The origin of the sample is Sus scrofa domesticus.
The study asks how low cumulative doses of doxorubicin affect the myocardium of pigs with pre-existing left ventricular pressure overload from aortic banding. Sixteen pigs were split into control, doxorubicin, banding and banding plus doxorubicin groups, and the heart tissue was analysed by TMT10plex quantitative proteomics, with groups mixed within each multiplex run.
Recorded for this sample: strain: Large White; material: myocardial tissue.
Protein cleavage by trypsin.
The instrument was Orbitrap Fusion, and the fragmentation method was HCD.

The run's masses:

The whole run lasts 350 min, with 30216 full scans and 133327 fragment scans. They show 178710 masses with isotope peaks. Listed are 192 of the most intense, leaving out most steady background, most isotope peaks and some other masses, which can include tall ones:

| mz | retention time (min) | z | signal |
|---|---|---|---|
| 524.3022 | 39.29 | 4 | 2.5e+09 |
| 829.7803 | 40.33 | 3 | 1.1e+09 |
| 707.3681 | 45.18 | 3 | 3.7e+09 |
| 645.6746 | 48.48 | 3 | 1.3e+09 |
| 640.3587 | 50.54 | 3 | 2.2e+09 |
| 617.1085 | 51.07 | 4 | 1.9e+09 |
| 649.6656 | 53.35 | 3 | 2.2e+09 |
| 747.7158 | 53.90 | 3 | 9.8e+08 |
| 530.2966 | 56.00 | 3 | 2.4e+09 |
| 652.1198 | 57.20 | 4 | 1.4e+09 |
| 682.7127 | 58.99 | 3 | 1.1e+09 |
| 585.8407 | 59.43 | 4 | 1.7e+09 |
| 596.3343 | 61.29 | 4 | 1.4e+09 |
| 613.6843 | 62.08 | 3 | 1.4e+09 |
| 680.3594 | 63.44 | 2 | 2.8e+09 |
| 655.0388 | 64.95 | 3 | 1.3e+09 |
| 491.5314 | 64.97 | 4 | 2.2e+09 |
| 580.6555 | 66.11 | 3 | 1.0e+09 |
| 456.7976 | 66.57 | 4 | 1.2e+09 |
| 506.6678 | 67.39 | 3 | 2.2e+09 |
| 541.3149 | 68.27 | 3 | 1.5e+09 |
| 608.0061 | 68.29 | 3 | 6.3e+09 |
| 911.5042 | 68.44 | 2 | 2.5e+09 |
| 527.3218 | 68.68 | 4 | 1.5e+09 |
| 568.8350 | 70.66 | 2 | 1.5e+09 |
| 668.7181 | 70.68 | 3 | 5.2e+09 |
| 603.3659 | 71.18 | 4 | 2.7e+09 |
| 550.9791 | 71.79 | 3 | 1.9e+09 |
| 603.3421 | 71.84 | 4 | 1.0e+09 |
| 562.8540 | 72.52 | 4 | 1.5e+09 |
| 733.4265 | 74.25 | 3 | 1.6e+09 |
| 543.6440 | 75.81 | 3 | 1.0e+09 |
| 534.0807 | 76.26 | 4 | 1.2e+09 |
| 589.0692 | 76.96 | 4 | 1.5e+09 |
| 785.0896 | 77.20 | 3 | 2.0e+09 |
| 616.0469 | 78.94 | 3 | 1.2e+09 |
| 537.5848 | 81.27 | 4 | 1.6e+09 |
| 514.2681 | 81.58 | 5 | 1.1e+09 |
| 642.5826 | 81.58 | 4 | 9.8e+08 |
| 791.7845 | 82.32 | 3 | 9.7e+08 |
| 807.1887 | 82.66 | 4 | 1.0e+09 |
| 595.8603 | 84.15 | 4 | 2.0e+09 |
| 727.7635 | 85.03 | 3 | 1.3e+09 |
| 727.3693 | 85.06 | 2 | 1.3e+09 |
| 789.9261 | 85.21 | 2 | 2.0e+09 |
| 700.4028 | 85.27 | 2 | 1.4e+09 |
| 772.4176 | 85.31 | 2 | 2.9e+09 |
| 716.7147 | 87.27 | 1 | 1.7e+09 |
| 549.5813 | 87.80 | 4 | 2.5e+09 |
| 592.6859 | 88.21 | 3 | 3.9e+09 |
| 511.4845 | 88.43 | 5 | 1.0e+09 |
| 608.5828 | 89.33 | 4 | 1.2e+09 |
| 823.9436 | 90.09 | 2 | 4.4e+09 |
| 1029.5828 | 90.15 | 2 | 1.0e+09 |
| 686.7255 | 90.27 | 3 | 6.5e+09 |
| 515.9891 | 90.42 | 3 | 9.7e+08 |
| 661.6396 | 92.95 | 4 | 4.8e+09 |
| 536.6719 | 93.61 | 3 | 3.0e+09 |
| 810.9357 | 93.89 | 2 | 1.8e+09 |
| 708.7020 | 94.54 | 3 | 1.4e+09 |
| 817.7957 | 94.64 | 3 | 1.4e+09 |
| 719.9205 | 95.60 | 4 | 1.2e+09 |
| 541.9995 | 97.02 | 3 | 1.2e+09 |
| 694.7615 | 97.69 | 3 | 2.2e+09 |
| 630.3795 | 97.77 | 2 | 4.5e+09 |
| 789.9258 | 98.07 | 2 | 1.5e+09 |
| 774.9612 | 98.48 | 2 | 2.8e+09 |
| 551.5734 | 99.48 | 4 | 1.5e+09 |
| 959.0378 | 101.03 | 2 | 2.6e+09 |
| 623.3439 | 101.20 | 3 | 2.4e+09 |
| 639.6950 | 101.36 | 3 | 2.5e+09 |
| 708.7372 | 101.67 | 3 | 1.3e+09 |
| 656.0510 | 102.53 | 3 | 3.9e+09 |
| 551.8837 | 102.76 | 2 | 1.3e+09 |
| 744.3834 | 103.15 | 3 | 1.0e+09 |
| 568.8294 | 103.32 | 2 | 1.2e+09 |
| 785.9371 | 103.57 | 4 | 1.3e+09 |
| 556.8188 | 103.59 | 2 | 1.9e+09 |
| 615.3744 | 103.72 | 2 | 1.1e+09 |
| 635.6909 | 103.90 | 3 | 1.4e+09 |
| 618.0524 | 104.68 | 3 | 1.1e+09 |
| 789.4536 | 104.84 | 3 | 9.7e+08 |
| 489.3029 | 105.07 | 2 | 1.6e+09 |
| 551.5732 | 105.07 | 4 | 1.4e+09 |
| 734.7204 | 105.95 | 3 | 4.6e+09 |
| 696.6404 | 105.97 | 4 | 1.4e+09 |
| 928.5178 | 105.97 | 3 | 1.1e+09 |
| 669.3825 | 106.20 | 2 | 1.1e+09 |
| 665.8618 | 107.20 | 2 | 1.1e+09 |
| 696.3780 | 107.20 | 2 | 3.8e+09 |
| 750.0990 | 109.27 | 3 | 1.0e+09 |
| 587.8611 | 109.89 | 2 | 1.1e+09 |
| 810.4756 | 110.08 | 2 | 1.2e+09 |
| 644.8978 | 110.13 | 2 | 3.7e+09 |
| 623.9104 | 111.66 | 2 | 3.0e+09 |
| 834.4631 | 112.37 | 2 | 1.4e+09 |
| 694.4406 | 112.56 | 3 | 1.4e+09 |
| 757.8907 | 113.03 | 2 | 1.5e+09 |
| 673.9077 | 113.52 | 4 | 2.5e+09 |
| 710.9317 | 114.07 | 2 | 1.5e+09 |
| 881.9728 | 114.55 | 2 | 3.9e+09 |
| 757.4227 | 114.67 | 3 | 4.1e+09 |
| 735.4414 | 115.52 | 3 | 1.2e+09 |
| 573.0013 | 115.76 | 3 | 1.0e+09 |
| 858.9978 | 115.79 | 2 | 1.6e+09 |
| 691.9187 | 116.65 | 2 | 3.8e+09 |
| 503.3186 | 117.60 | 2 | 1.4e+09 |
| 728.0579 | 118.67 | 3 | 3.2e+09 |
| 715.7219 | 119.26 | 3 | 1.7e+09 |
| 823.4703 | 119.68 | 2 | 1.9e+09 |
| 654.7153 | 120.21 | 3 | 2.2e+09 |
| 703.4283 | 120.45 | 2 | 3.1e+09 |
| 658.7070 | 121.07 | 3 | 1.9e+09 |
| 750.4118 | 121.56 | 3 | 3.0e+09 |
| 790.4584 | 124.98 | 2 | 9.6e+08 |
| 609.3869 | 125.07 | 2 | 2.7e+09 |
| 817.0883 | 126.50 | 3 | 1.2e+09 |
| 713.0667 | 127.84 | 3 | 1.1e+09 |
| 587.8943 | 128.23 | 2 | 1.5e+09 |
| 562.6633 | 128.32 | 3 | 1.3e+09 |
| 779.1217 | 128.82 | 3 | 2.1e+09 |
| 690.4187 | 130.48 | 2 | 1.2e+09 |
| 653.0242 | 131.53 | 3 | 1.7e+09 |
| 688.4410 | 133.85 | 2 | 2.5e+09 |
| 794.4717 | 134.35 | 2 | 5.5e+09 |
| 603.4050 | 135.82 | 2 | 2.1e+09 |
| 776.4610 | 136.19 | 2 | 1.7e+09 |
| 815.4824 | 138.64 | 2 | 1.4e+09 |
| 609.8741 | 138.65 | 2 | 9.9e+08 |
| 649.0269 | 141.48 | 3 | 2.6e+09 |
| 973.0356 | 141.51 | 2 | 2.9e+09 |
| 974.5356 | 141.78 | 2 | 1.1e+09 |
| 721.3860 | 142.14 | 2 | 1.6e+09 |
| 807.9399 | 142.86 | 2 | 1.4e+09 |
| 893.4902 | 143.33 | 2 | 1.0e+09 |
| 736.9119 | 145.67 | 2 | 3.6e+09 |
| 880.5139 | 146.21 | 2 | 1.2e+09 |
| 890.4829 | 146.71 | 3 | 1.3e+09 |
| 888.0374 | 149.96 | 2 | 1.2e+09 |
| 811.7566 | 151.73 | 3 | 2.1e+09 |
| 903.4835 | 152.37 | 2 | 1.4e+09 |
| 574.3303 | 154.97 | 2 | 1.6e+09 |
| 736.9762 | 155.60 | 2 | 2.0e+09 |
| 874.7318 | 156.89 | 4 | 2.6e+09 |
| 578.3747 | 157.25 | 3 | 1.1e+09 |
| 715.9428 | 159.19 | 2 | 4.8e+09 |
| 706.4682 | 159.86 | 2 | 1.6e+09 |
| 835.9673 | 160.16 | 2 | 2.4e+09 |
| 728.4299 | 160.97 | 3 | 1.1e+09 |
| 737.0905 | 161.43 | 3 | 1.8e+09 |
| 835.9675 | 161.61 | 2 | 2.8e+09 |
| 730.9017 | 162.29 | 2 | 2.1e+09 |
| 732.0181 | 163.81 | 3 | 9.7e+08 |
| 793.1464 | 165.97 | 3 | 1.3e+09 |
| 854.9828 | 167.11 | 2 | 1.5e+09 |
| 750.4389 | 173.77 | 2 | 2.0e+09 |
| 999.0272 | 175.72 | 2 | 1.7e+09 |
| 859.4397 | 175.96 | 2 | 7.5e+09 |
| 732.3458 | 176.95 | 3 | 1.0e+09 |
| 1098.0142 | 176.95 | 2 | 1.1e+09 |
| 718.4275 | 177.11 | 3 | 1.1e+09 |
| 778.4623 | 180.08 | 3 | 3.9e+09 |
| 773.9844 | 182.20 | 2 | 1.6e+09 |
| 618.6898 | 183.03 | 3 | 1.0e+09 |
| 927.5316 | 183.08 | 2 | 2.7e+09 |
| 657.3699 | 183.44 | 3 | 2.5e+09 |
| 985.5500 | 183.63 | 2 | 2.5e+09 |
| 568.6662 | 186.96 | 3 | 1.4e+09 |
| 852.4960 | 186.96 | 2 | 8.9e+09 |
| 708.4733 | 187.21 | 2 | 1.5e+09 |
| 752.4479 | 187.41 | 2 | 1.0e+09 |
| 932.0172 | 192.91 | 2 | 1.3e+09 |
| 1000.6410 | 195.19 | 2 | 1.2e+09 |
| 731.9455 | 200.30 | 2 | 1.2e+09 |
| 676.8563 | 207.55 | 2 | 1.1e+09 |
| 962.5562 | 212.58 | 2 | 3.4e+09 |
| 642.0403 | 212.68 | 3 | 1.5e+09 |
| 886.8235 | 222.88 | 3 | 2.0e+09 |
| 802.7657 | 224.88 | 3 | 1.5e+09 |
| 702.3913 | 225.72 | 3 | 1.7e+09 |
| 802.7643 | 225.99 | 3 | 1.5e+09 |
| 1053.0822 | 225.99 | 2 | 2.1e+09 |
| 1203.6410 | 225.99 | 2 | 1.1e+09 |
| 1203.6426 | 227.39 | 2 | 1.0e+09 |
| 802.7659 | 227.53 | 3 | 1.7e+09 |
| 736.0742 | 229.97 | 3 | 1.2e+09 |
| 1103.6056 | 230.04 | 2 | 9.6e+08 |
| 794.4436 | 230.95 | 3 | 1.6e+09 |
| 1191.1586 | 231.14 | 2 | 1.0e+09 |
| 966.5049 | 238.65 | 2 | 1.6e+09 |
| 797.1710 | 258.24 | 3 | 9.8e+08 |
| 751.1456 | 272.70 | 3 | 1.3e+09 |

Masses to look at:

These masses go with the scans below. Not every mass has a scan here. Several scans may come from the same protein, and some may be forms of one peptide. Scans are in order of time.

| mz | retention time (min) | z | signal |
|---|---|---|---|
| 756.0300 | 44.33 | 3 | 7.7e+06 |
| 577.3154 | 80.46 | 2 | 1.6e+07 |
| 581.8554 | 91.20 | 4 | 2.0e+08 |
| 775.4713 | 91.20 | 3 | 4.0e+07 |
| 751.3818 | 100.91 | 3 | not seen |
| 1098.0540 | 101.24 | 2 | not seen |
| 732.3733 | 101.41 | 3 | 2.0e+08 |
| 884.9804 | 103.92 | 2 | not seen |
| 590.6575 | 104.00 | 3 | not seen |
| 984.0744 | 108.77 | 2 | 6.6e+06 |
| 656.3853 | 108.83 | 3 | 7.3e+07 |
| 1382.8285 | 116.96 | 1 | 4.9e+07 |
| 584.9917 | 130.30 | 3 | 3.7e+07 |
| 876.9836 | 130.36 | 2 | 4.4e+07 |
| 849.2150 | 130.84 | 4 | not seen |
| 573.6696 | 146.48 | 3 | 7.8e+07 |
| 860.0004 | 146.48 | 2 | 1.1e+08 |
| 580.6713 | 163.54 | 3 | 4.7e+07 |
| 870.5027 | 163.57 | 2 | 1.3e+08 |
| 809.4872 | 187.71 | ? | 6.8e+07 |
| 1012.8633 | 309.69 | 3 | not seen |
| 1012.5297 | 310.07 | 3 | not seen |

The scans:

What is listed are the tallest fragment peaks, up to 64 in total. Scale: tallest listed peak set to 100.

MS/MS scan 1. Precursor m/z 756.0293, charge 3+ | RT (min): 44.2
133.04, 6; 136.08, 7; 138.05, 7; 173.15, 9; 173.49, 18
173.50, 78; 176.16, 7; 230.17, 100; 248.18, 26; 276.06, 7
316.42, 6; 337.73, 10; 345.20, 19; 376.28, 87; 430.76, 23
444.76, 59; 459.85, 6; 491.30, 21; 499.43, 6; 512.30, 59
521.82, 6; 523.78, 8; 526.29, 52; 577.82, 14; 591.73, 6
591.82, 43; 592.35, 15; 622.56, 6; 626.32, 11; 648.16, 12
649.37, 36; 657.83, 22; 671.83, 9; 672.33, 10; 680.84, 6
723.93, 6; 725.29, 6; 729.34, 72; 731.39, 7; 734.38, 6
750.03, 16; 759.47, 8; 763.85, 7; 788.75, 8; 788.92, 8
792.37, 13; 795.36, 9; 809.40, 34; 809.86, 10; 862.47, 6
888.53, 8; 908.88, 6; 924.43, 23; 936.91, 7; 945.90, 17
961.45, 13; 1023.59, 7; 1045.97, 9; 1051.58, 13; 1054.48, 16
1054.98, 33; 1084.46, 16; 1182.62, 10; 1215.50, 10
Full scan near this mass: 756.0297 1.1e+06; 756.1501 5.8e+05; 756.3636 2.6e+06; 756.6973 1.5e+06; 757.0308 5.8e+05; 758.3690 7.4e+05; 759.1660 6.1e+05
Match: [TMT6plex]-DK[TMT6plex]GEYMC[Carbamidomethyl]DC[Carbamidomethyl]GTDK[TMT6plex] (prob. 0.99)
Source protein: Titin (A0A8D1CN76)
Annotation:
230.17,whole tag
376.28,y1
729.34,b8++
444.76,b4++
526.29,b5++
591.82,b6++
649.37,y4
809.40,y5
924.43,y6
491.30,y2
345.20,b1
945.90,b12++
750.03,parent-H2O+++
1084.46,y7
592.35,y3
792.37,y5-NH3
1051.58,b5
961.45,y12++
672.33,b7++ isotope
1182.62,b6
1215.50,y8
671.83,b7++
888.53,b4
759.47,b3
276.06,C[Carbamidomethyl]D internal
136.08,imm. Y
936.91,b12-H2O++
1023.59,a5
133.04,imm. C(cam)

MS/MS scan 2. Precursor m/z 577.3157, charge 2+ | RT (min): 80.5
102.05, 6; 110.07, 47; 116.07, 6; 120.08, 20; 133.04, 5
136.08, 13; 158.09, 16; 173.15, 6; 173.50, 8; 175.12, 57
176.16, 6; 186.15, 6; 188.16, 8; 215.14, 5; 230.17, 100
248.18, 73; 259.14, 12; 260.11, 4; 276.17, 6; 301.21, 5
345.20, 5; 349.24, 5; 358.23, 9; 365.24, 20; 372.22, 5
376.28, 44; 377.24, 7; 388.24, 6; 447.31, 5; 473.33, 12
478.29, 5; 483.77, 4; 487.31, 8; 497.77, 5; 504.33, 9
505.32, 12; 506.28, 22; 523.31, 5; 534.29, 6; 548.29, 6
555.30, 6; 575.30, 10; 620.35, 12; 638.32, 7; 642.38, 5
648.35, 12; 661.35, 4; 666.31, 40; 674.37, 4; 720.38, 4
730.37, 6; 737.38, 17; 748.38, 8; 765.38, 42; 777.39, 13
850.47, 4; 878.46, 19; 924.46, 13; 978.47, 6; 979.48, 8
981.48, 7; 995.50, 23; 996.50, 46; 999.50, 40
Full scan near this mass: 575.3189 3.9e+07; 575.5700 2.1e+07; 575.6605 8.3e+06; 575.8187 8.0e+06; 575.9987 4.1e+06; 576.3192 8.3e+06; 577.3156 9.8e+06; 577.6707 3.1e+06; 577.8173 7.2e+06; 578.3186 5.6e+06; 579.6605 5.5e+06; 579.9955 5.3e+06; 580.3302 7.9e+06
Match: [TMT6plex]-FEC[Carbamidomethyl]VLTR (prob. 0.99)
Source protein: Titin (A0A8D1CN76)
Annotation:
230.17,whole tag
175.12,y1
765.38,b4
666.31,b3
506.28,b2
120.08,imm. F
878.46,b5
737.38,a4
158.09,y1-NH3
777.39,y6
648.35,y5
259.14,y2-NH3
638.32,a3
377.24,b1
276.17,y2
102.05,imm. E
133.04,imm. C(cam)
349.24,a1
372.22,y3-NH3
478.29,a2
850.47,a5

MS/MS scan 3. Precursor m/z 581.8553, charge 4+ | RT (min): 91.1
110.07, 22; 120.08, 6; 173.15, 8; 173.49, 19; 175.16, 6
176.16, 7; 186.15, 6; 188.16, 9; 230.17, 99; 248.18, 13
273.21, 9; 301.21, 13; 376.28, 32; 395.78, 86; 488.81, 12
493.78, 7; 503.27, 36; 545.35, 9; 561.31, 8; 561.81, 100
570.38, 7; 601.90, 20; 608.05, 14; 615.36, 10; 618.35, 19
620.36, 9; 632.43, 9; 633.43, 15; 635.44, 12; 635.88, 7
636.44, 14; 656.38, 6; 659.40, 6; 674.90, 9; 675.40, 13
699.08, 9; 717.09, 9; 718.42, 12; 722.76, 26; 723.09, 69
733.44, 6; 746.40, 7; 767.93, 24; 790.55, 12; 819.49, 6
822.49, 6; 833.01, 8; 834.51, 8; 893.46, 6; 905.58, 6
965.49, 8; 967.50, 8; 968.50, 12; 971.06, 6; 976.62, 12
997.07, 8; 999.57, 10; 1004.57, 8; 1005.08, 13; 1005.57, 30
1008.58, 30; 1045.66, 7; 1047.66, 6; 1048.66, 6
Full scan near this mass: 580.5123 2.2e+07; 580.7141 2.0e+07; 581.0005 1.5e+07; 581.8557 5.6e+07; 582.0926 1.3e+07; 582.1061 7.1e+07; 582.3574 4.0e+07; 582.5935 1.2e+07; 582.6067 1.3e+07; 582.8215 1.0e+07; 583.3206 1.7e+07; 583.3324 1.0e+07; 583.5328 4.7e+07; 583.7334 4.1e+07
Match: [TMT6plex]-ASDK[TMT6plex]FDIIADGK[TMT6plex]K[TMT6plex] (prob. 0.99)
Source protein: Titin (A0A8D1CN76)
Annotation:
561.81,b6++
230.17,whole tag
395.78,y3++
503.27,b3
376.28,y1
767.93,b10++
601.90,y7++
618.35,b7++
608.05,y10+++
675.40,y12+++
301.21,b1
488.81,y5++
790.55,y3
976.62,y5
620.36,DK[TMT6plex]F internal
545.35,y6++
273.21,a1
674.90,b8++
120.08,imm. F
905.58,y4

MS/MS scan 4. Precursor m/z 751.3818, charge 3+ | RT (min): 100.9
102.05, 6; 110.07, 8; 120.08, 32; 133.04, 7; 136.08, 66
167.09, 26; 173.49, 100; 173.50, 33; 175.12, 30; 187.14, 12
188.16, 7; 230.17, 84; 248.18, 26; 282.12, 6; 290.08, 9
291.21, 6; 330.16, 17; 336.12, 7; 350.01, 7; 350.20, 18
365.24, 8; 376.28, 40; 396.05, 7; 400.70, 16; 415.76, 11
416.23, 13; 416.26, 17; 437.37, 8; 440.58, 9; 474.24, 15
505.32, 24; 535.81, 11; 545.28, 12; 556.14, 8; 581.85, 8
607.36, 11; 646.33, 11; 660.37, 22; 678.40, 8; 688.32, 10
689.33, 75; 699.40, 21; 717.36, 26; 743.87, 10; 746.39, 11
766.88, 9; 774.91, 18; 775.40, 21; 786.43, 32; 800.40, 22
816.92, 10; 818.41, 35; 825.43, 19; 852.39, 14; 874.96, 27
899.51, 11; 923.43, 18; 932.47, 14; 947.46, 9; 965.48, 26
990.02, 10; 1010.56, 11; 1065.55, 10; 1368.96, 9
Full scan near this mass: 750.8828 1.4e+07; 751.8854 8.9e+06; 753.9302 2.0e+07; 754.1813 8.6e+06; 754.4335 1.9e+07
Match: [TMT6plex]-EGETATFVC[Carbamidomethyl]ELSH[Carbamidomethyl]EK[TMT6plex] (prob. 0.75)
Source protein: Titin (A0A8D1CN76), if the peptide is right
Annotation:
230.17,whole tag
376.28,y1
818.41,b6
120.08,imm. F
786.43,y4
717.36,b5
965.48,b7
505.32,y2
800.40,b6-H2O
699.40,y3
350.20,y3++
330.16,ELS internal
416.23,b2
545.28,b3
899.51,y5
646.33,b4
947.46,y14++
110.07,imm. H
133.04,imm. C(cam)
102.05,imm. E

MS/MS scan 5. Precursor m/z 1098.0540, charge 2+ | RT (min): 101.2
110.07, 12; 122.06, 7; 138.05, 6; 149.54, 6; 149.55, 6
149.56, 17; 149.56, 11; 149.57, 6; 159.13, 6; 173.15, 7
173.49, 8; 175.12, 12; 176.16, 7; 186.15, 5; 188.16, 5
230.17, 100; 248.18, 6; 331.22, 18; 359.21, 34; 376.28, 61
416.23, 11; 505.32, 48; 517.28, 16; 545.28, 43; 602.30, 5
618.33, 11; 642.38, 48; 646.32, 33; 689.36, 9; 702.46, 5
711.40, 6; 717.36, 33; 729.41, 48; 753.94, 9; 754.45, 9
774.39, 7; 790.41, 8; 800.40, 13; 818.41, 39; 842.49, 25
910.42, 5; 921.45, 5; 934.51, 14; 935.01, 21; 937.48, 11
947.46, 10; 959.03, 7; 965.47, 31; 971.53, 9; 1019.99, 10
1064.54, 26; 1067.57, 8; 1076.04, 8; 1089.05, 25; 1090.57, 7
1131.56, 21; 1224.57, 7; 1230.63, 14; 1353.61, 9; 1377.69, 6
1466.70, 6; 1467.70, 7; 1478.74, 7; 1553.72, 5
Match: [TMT6plex]-EGETATFVC[Carbamidomethyl]ELSHEK[TMT6plex] (prob. 0.99)
Source protein: Titin (A0A8D1CN76)
Annotation:
230.17,whole tag
376.28,y1
505.32,y2
729.41,y4
642.38,y3
545.28,b3
818.41,b6
359.21,b1
646.32,b4
717.36,b5
965.47,b7
1064.54,b8
1089.05,parent-H2O++
842.49,y5
1131.56,y7
331.22,a1
517.28,a3
1230.63,y8
800.40,b6-H2O
110.07,imm. H
416.23,b2
618.33,a4
937.48,a7
947.46,b7-H2O
1353.61,b10
689.36,a5
971.53,y6
790.41,a6
1224.57,b9
1478.74,y10
1467.70,b11 isotope
1377.69,y9
1466.70,b11
711.40,y4-H2O
1553.72,b12
910.42,b14++

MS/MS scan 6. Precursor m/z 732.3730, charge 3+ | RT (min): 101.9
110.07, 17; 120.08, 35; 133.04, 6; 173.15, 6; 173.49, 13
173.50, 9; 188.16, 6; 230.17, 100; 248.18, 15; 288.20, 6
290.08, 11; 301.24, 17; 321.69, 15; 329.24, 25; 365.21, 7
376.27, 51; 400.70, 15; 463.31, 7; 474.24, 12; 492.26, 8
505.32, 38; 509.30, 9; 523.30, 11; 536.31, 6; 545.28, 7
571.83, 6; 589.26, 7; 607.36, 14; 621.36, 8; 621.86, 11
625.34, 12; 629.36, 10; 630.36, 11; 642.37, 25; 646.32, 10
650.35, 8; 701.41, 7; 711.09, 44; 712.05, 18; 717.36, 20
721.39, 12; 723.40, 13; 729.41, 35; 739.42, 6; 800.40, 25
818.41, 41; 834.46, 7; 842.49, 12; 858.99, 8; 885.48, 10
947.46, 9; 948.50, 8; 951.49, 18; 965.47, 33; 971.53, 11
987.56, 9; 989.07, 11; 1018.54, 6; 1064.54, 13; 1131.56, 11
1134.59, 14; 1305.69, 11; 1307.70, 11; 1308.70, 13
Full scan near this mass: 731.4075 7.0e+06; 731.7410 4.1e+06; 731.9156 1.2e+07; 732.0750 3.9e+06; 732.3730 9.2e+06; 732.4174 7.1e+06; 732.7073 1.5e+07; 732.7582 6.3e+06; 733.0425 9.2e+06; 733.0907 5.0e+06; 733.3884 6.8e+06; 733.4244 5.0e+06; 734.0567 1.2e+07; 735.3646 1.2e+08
Same neutral mass as scan 5, at another charge. The peaks in common include scan 5's b8, y1, y2, y3, y4, y5, y6 and y7.
Match: [TMT6plex]-EGETATFVC[Carbamidomethyl]ELSHEK[TMT6plex] (prob. 0.99)
Source protein: Titin (A0A8D1CN76)
Annotation:
230.17,whole tag
376.27,y1
818.41,b6
505.32,y2
120.08,imm. F
729.41,y4
965.47,b7
642.37,y3
800.40,b6-H2O
717.36,b5
110.07,imm. H
321.69,y3++
1064.54,b8
842.49,y5
625.34,y3-NH3
290.08,C[Carbamidomethyl]E internal
971.53,y6
1131.56,y7
646.32,b4
947.46,b7-H2O
365.21,y4++
545.28,b3
133.04,imm. C(cam)

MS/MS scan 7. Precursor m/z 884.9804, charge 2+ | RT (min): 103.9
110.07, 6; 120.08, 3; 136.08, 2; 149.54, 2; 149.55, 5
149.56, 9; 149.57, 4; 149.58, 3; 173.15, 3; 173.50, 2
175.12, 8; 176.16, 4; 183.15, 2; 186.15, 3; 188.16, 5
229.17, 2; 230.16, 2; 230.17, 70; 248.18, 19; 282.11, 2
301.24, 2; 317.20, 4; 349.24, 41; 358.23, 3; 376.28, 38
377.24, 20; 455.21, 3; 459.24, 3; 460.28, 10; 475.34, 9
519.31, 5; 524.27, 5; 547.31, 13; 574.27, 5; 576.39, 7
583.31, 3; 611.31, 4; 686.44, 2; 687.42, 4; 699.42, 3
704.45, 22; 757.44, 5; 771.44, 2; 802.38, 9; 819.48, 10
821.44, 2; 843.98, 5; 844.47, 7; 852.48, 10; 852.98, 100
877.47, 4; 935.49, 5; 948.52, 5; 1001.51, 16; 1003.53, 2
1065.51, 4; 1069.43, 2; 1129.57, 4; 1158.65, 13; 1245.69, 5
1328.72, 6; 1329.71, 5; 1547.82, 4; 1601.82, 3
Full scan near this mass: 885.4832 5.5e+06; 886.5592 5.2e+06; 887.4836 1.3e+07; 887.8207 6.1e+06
Match: [TMT6plex]-FM[Oxidation]SPLEDQTVK[TMT6plex] (prob. 0.99)
Source protein: Titin (A0A8D1CN76)
Annotation:
852.98,parent-CH4SO++
230.17,whole tag
349.24,a1
376.28,y1
704.45,y4
377.24,b1
1001.51,b7-CH4SO
547.31,b3-CH4SO
1158.65,y8
819.48,y5
460.28,b2-CH4SO
475.34,y2
576.39,y3
1328.72,y10-CH4SO
757.44,b5-CH4SO
948.52,y6
524.27,b2
1245.69,y9
687.42,y4-NH3
611.31,b3
1129.57,b8-CH4SO
1065.51,b7
455.21,PLED internal
583.31,a3
120.08,imm. F
686.44,y4-H2O
821.44,b5

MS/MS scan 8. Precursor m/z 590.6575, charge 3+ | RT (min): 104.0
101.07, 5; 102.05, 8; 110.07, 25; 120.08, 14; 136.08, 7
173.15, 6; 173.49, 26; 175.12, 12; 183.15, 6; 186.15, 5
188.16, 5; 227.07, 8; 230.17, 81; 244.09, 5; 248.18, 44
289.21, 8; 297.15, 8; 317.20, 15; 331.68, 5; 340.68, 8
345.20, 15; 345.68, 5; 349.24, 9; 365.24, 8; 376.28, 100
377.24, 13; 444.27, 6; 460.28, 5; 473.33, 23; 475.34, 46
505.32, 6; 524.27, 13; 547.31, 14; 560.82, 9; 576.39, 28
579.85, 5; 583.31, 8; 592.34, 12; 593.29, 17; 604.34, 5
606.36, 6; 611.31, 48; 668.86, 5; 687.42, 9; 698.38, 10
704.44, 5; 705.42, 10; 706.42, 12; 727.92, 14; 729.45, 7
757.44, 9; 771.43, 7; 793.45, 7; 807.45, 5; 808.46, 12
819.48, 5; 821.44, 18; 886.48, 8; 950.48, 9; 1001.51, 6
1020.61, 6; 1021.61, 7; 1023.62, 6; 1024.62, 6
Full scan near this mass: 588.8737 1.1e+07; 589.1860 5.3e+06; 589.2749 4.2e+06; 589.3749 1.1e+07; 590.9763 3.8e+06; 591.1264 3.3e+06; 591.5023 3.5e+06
Match: [TMT6plex]-FM[Oxidation]SPLEDQTVK[TMT6plex] selected as M+1 (prob. 0.99)
Source protein: Titin (A0A8D1CN76)
Annotation:
376.28,y1
230.17,whole tag
611.31,b3
475.34,y2
576.39,y3
821.44,b5
593.29,b3-H2O
120.08,imm. F
547.31,b3-CH4SO
377.24,b1
524.27,b2
757.44,b5-CH4SO
950.48,b6
349.24,a1
687.42,y4-NH3
102.05,imm. E
886.48,b6-CH4SO
583.31,a3
793.45,a5
1001.51,b7-CH4SO
460.28,b2-CH4SO
101.07,imm. Q
819.48,y5
704.44,y4

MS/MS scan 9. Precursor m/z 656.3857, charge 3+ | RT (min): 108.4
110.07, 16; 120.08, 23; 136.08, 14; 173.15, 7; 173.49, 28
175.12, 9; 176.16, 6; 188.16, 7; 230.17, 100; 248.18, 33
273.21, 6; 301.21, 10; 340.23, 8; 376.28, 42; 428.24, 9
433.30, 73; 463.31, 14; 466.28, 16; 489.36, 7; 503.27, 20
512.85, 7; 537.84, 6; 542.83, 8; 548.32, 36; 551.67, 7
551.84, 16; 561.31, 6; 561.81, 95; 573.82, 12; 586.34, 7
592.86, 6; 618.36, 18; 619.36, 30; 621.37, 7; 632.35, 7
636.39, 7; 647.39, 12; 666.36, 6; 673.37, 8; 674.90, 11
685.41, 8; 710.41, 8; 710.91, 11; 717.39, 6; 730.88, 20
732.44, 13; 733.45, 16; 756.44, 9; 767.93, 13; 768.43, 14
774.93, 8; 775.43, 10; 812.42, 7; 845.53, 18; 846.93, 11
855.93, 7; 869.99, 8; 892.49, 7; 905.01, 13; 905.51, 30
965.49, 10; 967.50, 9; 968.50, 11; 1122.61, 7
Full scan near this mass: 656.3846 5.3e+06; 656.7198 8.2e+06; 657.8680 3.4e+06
Against scan 3, this peptide measures about 357.26 Da lighter. Shared peaks include scan 3's b1, b3, b6++, b7++, b8++, b10++ and y1. Moved by the same mass: scan 3's y3 to 433.30 (y2 here), y4 to 548.32 (y3 here), y5 to 619.36 (y4 here).
Match: [TMT6plex]-ASDK[TMT6plex]FDIIADGK[TMT6plex] (prob. 0.99)
Source protein: Titin (A0A8D1CN76)
Annotation:
230.17,whole tag
561.81,b6++
433.30,y2
376.28,y1
548.32,y3
619.36,y4
120.08,imm. F
503.27,b3
618.36,b7++
845.53,y6
733.45,K[TMT6plex]FDI internal
768.43,b10++ isotope
767.93,b10++
732.44,y5
674.90,b8++
710.91,b9++ isotope
301.21,b1
710.41,b9++
1122.61,b6
273.21,a1
Looks chimeric with: [TMT6plex]-ADIGVAM[Oxidation]GIAGSDVSK[TMT6plex]/3 at m/z 655.69, with y2 463.31, b4 586.34, b5 685.41, b6 756.44, y7 892.49

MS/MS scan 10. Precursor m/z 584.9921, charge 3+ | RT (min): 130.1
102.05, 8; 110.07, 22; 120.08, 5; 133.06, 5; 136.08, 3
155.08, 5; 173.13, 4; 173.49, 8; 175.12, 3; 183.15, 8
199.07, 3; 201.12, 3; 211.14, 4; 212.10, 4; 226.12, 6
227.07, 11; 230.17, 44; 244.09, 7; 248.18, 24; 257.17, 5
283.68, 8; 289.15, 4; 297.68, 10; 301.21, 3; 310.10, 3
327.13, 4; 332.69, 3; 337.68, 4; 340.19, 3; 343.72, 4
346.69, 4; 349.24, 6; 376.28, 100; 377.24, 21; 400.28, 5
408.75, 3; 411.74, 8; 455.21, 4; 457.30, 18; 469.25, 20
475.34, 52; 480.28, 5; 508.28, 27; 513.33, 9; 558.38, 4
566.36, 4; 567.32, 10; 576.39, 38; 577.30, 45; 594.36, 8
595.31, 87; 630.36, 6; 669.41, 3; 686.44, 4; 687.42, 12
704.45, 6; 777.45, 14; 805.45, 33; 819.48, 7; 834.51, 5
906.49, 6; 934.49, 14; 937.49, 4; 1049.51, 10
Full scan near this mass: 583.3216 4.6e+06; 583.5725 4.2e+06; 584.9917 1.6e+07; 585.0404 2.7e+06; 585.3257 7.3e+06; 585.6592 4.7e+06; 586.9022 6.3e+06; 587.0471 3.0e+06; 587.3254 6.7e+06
Compared with scan 7, this peptide measures about 15.99 Da lighter. Shared peaks include scan 7's b1, y1, y2, y3, y4 and y5. Moved by the same mass: that scan's b2 to 508.28, b3 to 595.31, b5 to 805.45, b7 to 1049.51.
Match: [TMT6plex]-FMSPLEDQTVK[TMT6plex] (prob. 0.99)
Source protein: Titin (A0A8D1CN76)
Annotation:
376.28,y1
595.31,b3
475.34,y2
577.30,b3-H2O
230.17,whole tag
576.39,y3
805.45,b5
508.28,b2
377.24,b1
777.45,a5
934.49,b6
687.42,y4-NH3
567.32,a3
1049.51,b7
183.15,PL-CO internal
102.05,imm. E
244.09,DQ internal
819.48,y5
349.24,a1
704.45,y4
906.49,a6
480.28,a2
120.08,imm. F
455.21,PLED internal
343.72,y4-H2O++
211.14,PL internal
686.44,y4-H2O
173.13,TV-CO internal
558.38,y3-H2O
201.12,TV internal
340.19,PLE internal

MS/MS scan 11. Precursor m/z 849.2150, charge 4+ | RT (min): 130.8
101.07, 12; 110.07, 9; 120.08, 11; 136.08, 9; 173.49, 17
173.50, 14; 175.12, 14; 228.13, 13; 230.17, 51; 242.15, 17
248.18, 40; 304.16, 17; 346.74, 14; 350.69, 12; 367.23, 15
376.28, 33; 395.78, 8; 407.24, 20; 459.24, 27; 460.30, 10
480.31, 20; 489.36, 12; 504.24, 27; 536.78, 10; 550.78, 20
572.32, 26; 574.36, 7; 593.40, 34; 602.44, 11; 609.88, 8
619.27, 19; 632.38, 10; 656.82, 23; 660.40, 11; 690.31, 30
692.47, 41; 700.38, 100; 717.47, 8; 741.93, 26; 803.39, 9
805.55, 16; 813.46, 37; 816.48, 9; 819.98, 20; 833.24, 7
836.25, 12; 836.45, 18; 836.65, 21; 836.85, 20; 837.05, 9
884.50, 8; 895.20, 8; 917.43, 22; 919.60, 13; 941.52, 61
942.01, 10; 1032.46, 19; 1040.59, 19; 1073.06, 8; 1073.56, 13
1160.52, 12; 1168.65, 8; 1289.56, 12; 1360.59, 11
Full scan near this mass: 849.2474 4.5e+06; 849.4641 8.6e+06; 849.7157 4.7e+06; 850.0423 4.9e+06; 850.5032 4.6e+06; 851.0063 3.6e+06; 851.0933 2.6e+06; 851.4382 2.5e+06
Match: [TMT6plex]-HILVINNSQFDDEGVYTAEVEGK[TMT6plex]K[TMT6plex] selected as M+1 (prob. 0.98)
Source protein: Titin (A0A8D1CN76)
Annotation:
230.17,whole tag
692.47,b4
593.40,b3
376.28,y1
741.93,y9++
819.98,y11++
480.31,b2
805.55,b5
367.23,b1
346.74,b4++
919.60,b6
1073.56,y15++ isotope
101.07,imm. Q
120.08,imm. F
660.40,y8++
942.01,y13++
460.30,b6++
136.08,imm. Y
110.07,imm. H
1073.06,y15++
884.50,y12++
395.78,y3++
609.88,y7++
574.36,y6++

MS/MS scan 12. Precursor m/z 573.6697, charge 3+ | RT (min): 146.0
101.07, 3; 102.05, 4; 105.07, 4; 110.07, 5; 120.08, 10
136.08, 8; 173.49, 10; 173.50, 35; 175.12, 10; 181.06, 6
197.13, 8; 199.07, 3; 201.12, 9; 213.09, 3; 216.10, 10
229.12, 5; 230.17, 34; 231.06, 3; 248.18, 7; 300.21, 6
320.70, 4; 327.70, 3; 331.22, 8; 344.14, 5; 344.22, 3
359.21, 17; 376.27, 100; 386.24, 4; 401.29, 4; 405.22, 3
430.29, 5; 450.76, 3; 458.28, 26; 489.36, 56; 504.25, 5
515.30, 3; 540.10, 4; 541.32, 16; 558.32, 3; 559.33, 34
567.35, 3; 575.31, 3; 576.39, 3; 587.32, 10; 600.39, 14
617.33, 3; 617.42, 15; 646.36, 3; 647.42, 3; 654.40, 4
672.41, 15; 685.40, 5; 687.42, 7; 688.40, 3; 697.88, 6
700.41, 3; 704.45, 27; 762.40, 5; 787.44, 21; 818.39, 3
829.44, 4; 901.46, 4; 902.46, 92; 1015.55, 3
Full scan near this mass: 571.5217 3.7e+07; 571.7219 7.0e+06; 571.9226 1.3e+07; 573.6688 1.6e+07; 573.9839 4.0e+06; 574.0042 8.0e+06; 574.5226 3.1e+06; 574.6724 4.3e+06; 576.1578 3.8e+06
Match: [TMT6plex]-EVTLDDISQIK[TMT6plex] (prob. 0.99)
Source protein: Titin (A0A8D1CN76)
Annotation:
376.27,y1
902.46,b6
489.36,y2
559.33,b3
230.17,whole tag
704.45,y4
458.28,b2
787.44,b5
359.21,b1
541.32,b3-H2O
617.42,y3
672.41,b4
600.39,y3-NH3
216.10,SQ internal
201.12,VT internal
331.22,a1
687.42,y4-NH3
344.14,LDD internal
229.12,LD internal
430.29,a2
102.05,imm. E
654.40,b4-H2O
231.06,DD internal
1015.55,b7
101.07,imm. Q
344.22,y4-NH3++

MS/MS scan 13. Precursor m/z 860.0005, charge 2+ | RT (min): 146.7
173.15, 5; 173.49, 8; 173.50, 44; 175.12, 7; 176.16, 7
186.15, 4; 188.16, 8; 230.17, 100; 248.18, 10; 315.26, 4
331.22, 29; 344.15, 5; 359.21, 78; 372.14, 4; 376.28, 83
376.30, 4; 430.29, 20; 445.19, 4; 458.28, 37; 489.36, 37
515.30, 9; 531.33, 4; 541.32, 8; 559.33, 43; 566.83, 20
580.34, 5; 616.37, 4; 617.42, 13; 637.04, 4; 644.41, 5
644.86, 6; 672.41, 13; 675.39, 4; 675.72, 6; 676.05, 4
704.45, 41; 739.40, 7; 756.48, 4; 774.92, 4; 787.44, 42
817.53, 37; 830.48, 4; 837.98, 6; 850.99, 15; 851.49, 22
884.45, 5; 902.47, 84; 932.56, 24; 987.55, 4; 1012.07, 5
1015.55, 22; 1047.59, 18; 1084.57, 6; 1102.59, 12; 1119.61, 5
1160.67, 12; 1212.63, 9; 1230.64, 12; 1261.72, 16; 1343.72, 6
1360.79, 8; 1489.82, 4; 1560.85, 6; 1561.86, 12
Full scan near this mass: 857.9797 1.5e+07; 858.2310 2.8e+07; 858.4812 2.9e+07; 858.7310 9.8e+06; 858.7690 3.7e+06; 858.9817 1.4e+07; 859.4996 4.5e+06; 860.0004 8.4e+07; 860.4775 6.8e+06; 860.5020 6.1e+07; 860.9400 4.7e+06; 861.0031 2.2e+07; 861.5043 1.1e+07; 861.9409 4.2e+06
The same neutral mass as scan 12, at another charge. Shared peaks include that scan's b4, b5, b6, b7, y1, y2, y3 and y4.
Match: [TMT6plex]-EVTLDDISQIK[TMT6plex] (prob. 0.99)
Source protein: Titin (A0A8D1CN76)
Annotation:
230.17,whole tag
902.47,b6
376.28,y1
359.21,b1
559.33,b3
787.44,b5
704.45,y4
489.36,y2
817.53,y5
458.28,b2
331.22,a1
932.56,y6
851.49,parent-NH3++
1015.55,b7
430.29,a2
1047.59,y7
1261.72,y9
850.99,parent-H2O++
617.42,y3
672.41,b4
1160.67,y8
1102.59,b8
1230.64,b9
1212.63,b9-H2O
1360.79,y10
541.32,b3-H2O
1084.57,b8-H2O
1343.72,b10
344.15,LDD internal
884.45,b6-H2O
644.41,a4
987.55,a7
531.33,a3
445.19,TLDD internal

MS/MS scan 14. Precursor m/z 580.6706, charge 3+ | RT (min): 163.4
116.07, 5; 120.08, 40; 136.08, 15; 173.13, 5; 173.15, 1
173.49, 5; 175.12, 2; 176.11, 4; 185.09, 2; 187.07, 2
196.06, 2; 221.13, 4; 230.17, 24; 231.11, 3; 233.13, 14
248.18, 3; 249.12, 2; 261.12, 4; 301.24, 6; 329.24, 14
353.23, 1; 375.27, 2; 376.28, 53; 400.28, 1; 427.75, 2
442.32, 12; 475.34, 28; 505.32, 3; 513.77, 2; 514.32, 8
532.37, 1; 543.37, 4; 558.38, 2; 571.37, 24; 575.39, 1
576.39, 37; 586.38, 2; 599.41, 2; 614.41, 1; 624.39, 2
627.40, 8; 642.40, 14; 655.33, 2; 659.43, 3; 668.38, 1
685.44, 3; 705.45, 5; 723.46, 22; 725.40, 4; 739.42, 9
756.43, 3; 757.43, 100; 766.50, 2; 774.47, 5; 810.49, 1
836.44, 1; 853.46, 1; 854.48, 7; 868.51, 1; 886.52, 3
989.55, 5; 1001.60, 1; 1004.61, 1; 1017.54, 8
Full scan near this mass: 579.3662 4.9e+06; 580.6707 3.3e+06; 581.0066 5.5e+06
Match: [TMT6plex]-VLEADPYFTVK[TMT6plex] (prob. 0.99)
Source protein: Titin (A0A8D1CN76)
Annotation:
757.43,b5
376.28,y1
120.08,imm. F
576.39,y3
475.34,y2
230.17,whole tag
571.37,b3
723.46,y4
136.08,imm. Y
233.13,PY-CO internal
329.24,b1
642.40,b4
442.32,b2
739.42,b5-H2O
1017.54,b7
854.48,b6
301.24,a1
705.45,y4-H2O
989.55,a7
261.12,PY internal
543.37,a3
221.13,FT-CO internal
886.52,y5
231.11,FT-H2O internal
249.12,FT internal
187.07,AD internal
624.39,b4-H2O
558.38,y3-H2O
868.51,y5-H2O
614.41,a4
353.23,y4-H2O++

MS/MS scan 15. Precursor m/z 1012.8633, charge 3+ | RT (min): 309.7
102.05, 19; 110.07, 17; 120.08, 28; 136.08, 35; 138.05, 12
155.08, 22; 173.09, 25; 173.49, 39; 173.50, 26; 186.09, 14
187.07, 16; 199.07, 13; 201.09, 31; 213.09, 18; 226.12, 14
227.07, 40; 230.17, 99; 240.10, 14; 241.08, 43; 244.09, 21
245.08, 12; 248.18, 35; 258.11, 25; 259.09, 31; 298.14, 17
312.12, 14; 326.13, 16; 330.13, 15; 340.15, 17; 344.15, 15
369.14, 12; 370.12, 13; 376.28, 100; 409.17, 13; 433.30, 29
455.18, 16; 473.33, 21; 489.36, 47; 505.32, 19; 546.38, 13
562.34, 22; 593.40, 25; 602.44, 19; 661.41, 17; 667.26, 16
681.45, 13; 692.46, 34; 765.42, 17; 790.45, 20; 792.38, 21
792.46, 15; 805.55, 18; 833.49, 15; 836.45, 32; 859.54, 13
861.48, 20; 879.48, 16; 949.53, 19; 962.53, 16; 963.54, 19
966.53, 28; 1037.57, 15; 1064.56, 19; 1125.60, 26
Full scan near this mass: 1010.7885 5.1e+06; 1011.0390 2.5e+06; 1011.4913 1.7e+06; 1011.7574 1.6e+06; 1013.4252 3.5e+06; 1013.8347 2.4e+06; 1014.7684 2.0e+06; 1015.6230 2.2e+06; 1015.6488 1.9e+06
Match: [TMT6plex]-HILVINNSQFDDEGVYTAEVEGK[TMT6plex] selected as M+1 (prob. 0.98)
Source protein: Titin (A0A8D1CN76)
Annotation:
376.28,y1
230.17,whole tag
136.08,imm. Y
692.46,b4
433.30,y2
120.08,imm. F
1125.60,y8
593.40,b3
562.34,y3
861.48,y6
790.45,y5
102.05,imm. E
963.54,y7 isotope
805.55,b5
110.07,imm. H
661.41,y4
962.53,y7

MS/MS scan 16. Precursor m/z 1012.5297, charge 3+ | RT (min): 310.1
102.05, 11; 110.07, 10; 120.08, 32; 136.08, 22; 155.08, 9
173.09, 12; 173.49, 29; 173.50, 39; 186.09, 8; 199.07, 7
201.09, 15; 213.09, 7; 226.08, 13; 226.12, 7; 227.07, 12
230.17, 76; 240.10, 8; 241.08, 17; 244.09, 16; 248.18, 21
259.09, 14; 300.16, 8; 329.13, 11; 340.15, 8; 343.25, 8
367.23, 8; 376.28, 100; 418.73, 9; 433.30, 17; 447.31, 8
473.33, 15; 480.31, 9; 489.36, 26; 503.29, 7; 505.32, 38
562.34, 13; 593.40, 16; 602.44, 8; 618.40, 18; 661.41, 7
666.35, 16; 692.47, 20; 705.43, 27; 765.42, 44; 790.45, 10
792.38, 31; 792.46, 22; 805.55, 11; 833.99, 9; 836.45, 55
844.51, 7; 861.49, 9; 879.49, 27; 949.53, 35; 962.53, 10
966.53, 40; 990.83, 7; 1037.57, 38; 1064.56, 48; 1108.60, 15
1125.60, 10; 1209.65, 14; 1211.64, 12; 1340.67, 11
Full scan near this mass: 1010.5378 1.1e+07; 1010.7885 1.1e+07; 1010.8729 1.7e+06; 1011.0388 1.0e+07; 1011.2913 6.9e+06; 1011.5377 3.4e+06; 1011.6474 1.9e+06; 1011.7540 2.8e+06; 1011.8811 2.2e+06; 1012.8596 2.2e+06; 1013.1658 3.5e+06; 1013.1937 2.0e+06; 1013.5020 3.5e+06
Match: [TMT6plex]-HILVINNSQFDDEGVYTAEVEGK[TMT6plex] (prob. 0.99)
Source protein: Titin (A0A8D1CN76)
Annotation:
376.28,y1
230.17,whole tag
120.08,imm. F
136.08,imm. Y
692.47,b4
433.30,y2
593.40,b3
562.34,y3
102.05,imm. E
805.55,b5
1125.60,y8
962.53,y7
110.07,imm. H
790.45,y5
480.31,b2
861.49,y6
300.16,AEV internal
367.23,b1
661.41,y4

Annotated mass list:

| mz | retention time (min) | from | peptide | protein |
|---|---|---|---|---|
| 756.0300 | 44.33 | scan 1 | [TMT6plex]-DK[TMT6plex]GEYMC[Carbamidomethyl]DC[Carbamidomethyl]GTDK[TMT6plex] | Titin (A0A8D1CN76) |
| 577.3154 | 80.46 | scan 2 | [TMT6plex]-FEC[Carbamidomethyl]VLTR | Titin (A0A8D1CN76) |
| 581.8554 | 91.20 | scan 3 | [TMT6plex]-ASDK[TMT6plex]FDIIADGK[TMT6plex]K[TMT6plex] | Titin (A0A8D1CN76) |
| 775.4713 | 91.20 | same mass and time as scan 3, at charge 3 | [TMT6plex]-ASDK[TMT6plex]FDIIADGK[TMT6plex]K[TMT6plex] | Titin (A0A8D1CN76) |
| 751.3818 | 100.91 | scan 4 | [TMT6plex]-EGETATFVC[Carbamidomethyl]ELSH[Carbamidomethyl]EK[TMT6plex] (uncertain) | Titin (A0A8D1CN76), if the peptide is right |
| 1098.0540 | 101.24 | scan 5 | [TMT6plex]-EGETATFVC[Carbamidomethyl]ELSHEK[TMT6plex] | Titin (A0A8D1CN76) |
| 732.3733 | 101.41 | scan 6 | [TMT6plex]-EGETATFVC[Carbamidomethyl]ELSHEK[TMT6plex] | Titin (A0A8D1CN76) |
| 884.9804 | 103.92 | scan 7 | [TMT6plex]-FM[Oxidation]SPLEDQTVK[TMT6plex] | Titin (A0A8D1CN76) |
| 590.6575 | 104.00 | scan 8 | [TMT6plex]-FM[Oxidation]SPLEDQTVK[TMT6plex] selected as M+1 | Titin (A0A8D1CN76) |
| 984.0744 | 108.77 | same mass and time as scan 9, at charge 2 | [TMT6plex]-ASDK[TMT6plex]FDIIADGK[TMT6plex] | Titin (A0A8D1CN76) |
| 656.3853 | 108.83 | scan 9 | [TMT6plex]-ASDK[TMT6plex]FDIIADGK[TMT6plex] | Titin (A0A8D1CN76) |
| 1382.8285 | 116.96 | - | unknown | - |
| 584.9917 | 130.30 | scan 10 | [TMT6plex]-FMSPLEDQTVK[TMT6plex] | Titin (A0A8D1CN76) |
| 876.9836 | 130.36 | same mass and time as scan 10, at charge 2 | [TMT6plex]-FMSPLEDQTVK[TMT6plex] | Titin (A0A8D1CN76) |
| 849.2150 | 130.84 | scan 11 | [TMT6plex]-HILVINNSQFDDEGVYTAEVEGK[TMT6plex]K[TMT6plex] selected as M+1 | Titin (A0A8D1CN76) |
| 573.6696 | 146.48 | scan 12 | [TMT6plex]-EVTLDDISQIK[TMT6plex] | Titin (A0A8D1CN76) |
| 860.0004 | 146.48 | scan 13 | [TMT6plex]-EVTLDDISQIK[TMT6plex] | Titin (A0A8D1CN76) |
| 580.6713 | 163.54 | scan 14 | [TMT6plex]-VLEADPYFTVK[TMT6plex] | Titin (A0A8D1CN76) |
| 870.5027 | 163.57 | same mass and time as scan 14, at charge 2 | [TMT6plex]-VLEADPYFTVK[TMT6plex] | Titin (A0A8D1CN76) |
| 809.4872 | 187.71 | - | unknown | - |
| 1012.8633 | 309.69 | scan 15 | [TMT6plex]-HILVINNSQFDDEGVYTAEVEGK[TMT6plex] selected as M+1 | Titin (A0A8D1CN76) |
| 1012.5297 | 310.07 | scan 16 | [TMT6plex]-HILVINNSQFDDEGVYTAEVEGK[TMT6plex] | Titin (A0A8D1CN76) |

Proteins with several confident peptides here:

- Scans 1, 2, 3, 5, 6, 7, 8, 9, 10, 11, 12, 13, 14, 15 and 16: 10 peptides of Titin (A0A8D1CN76). These scans cover residues 5102-5108, 5123-5159, 5173-5198, 5231-5241, 5255-5265 and 5324-5336 of its 27023 residues. Scan 4 may belong here too.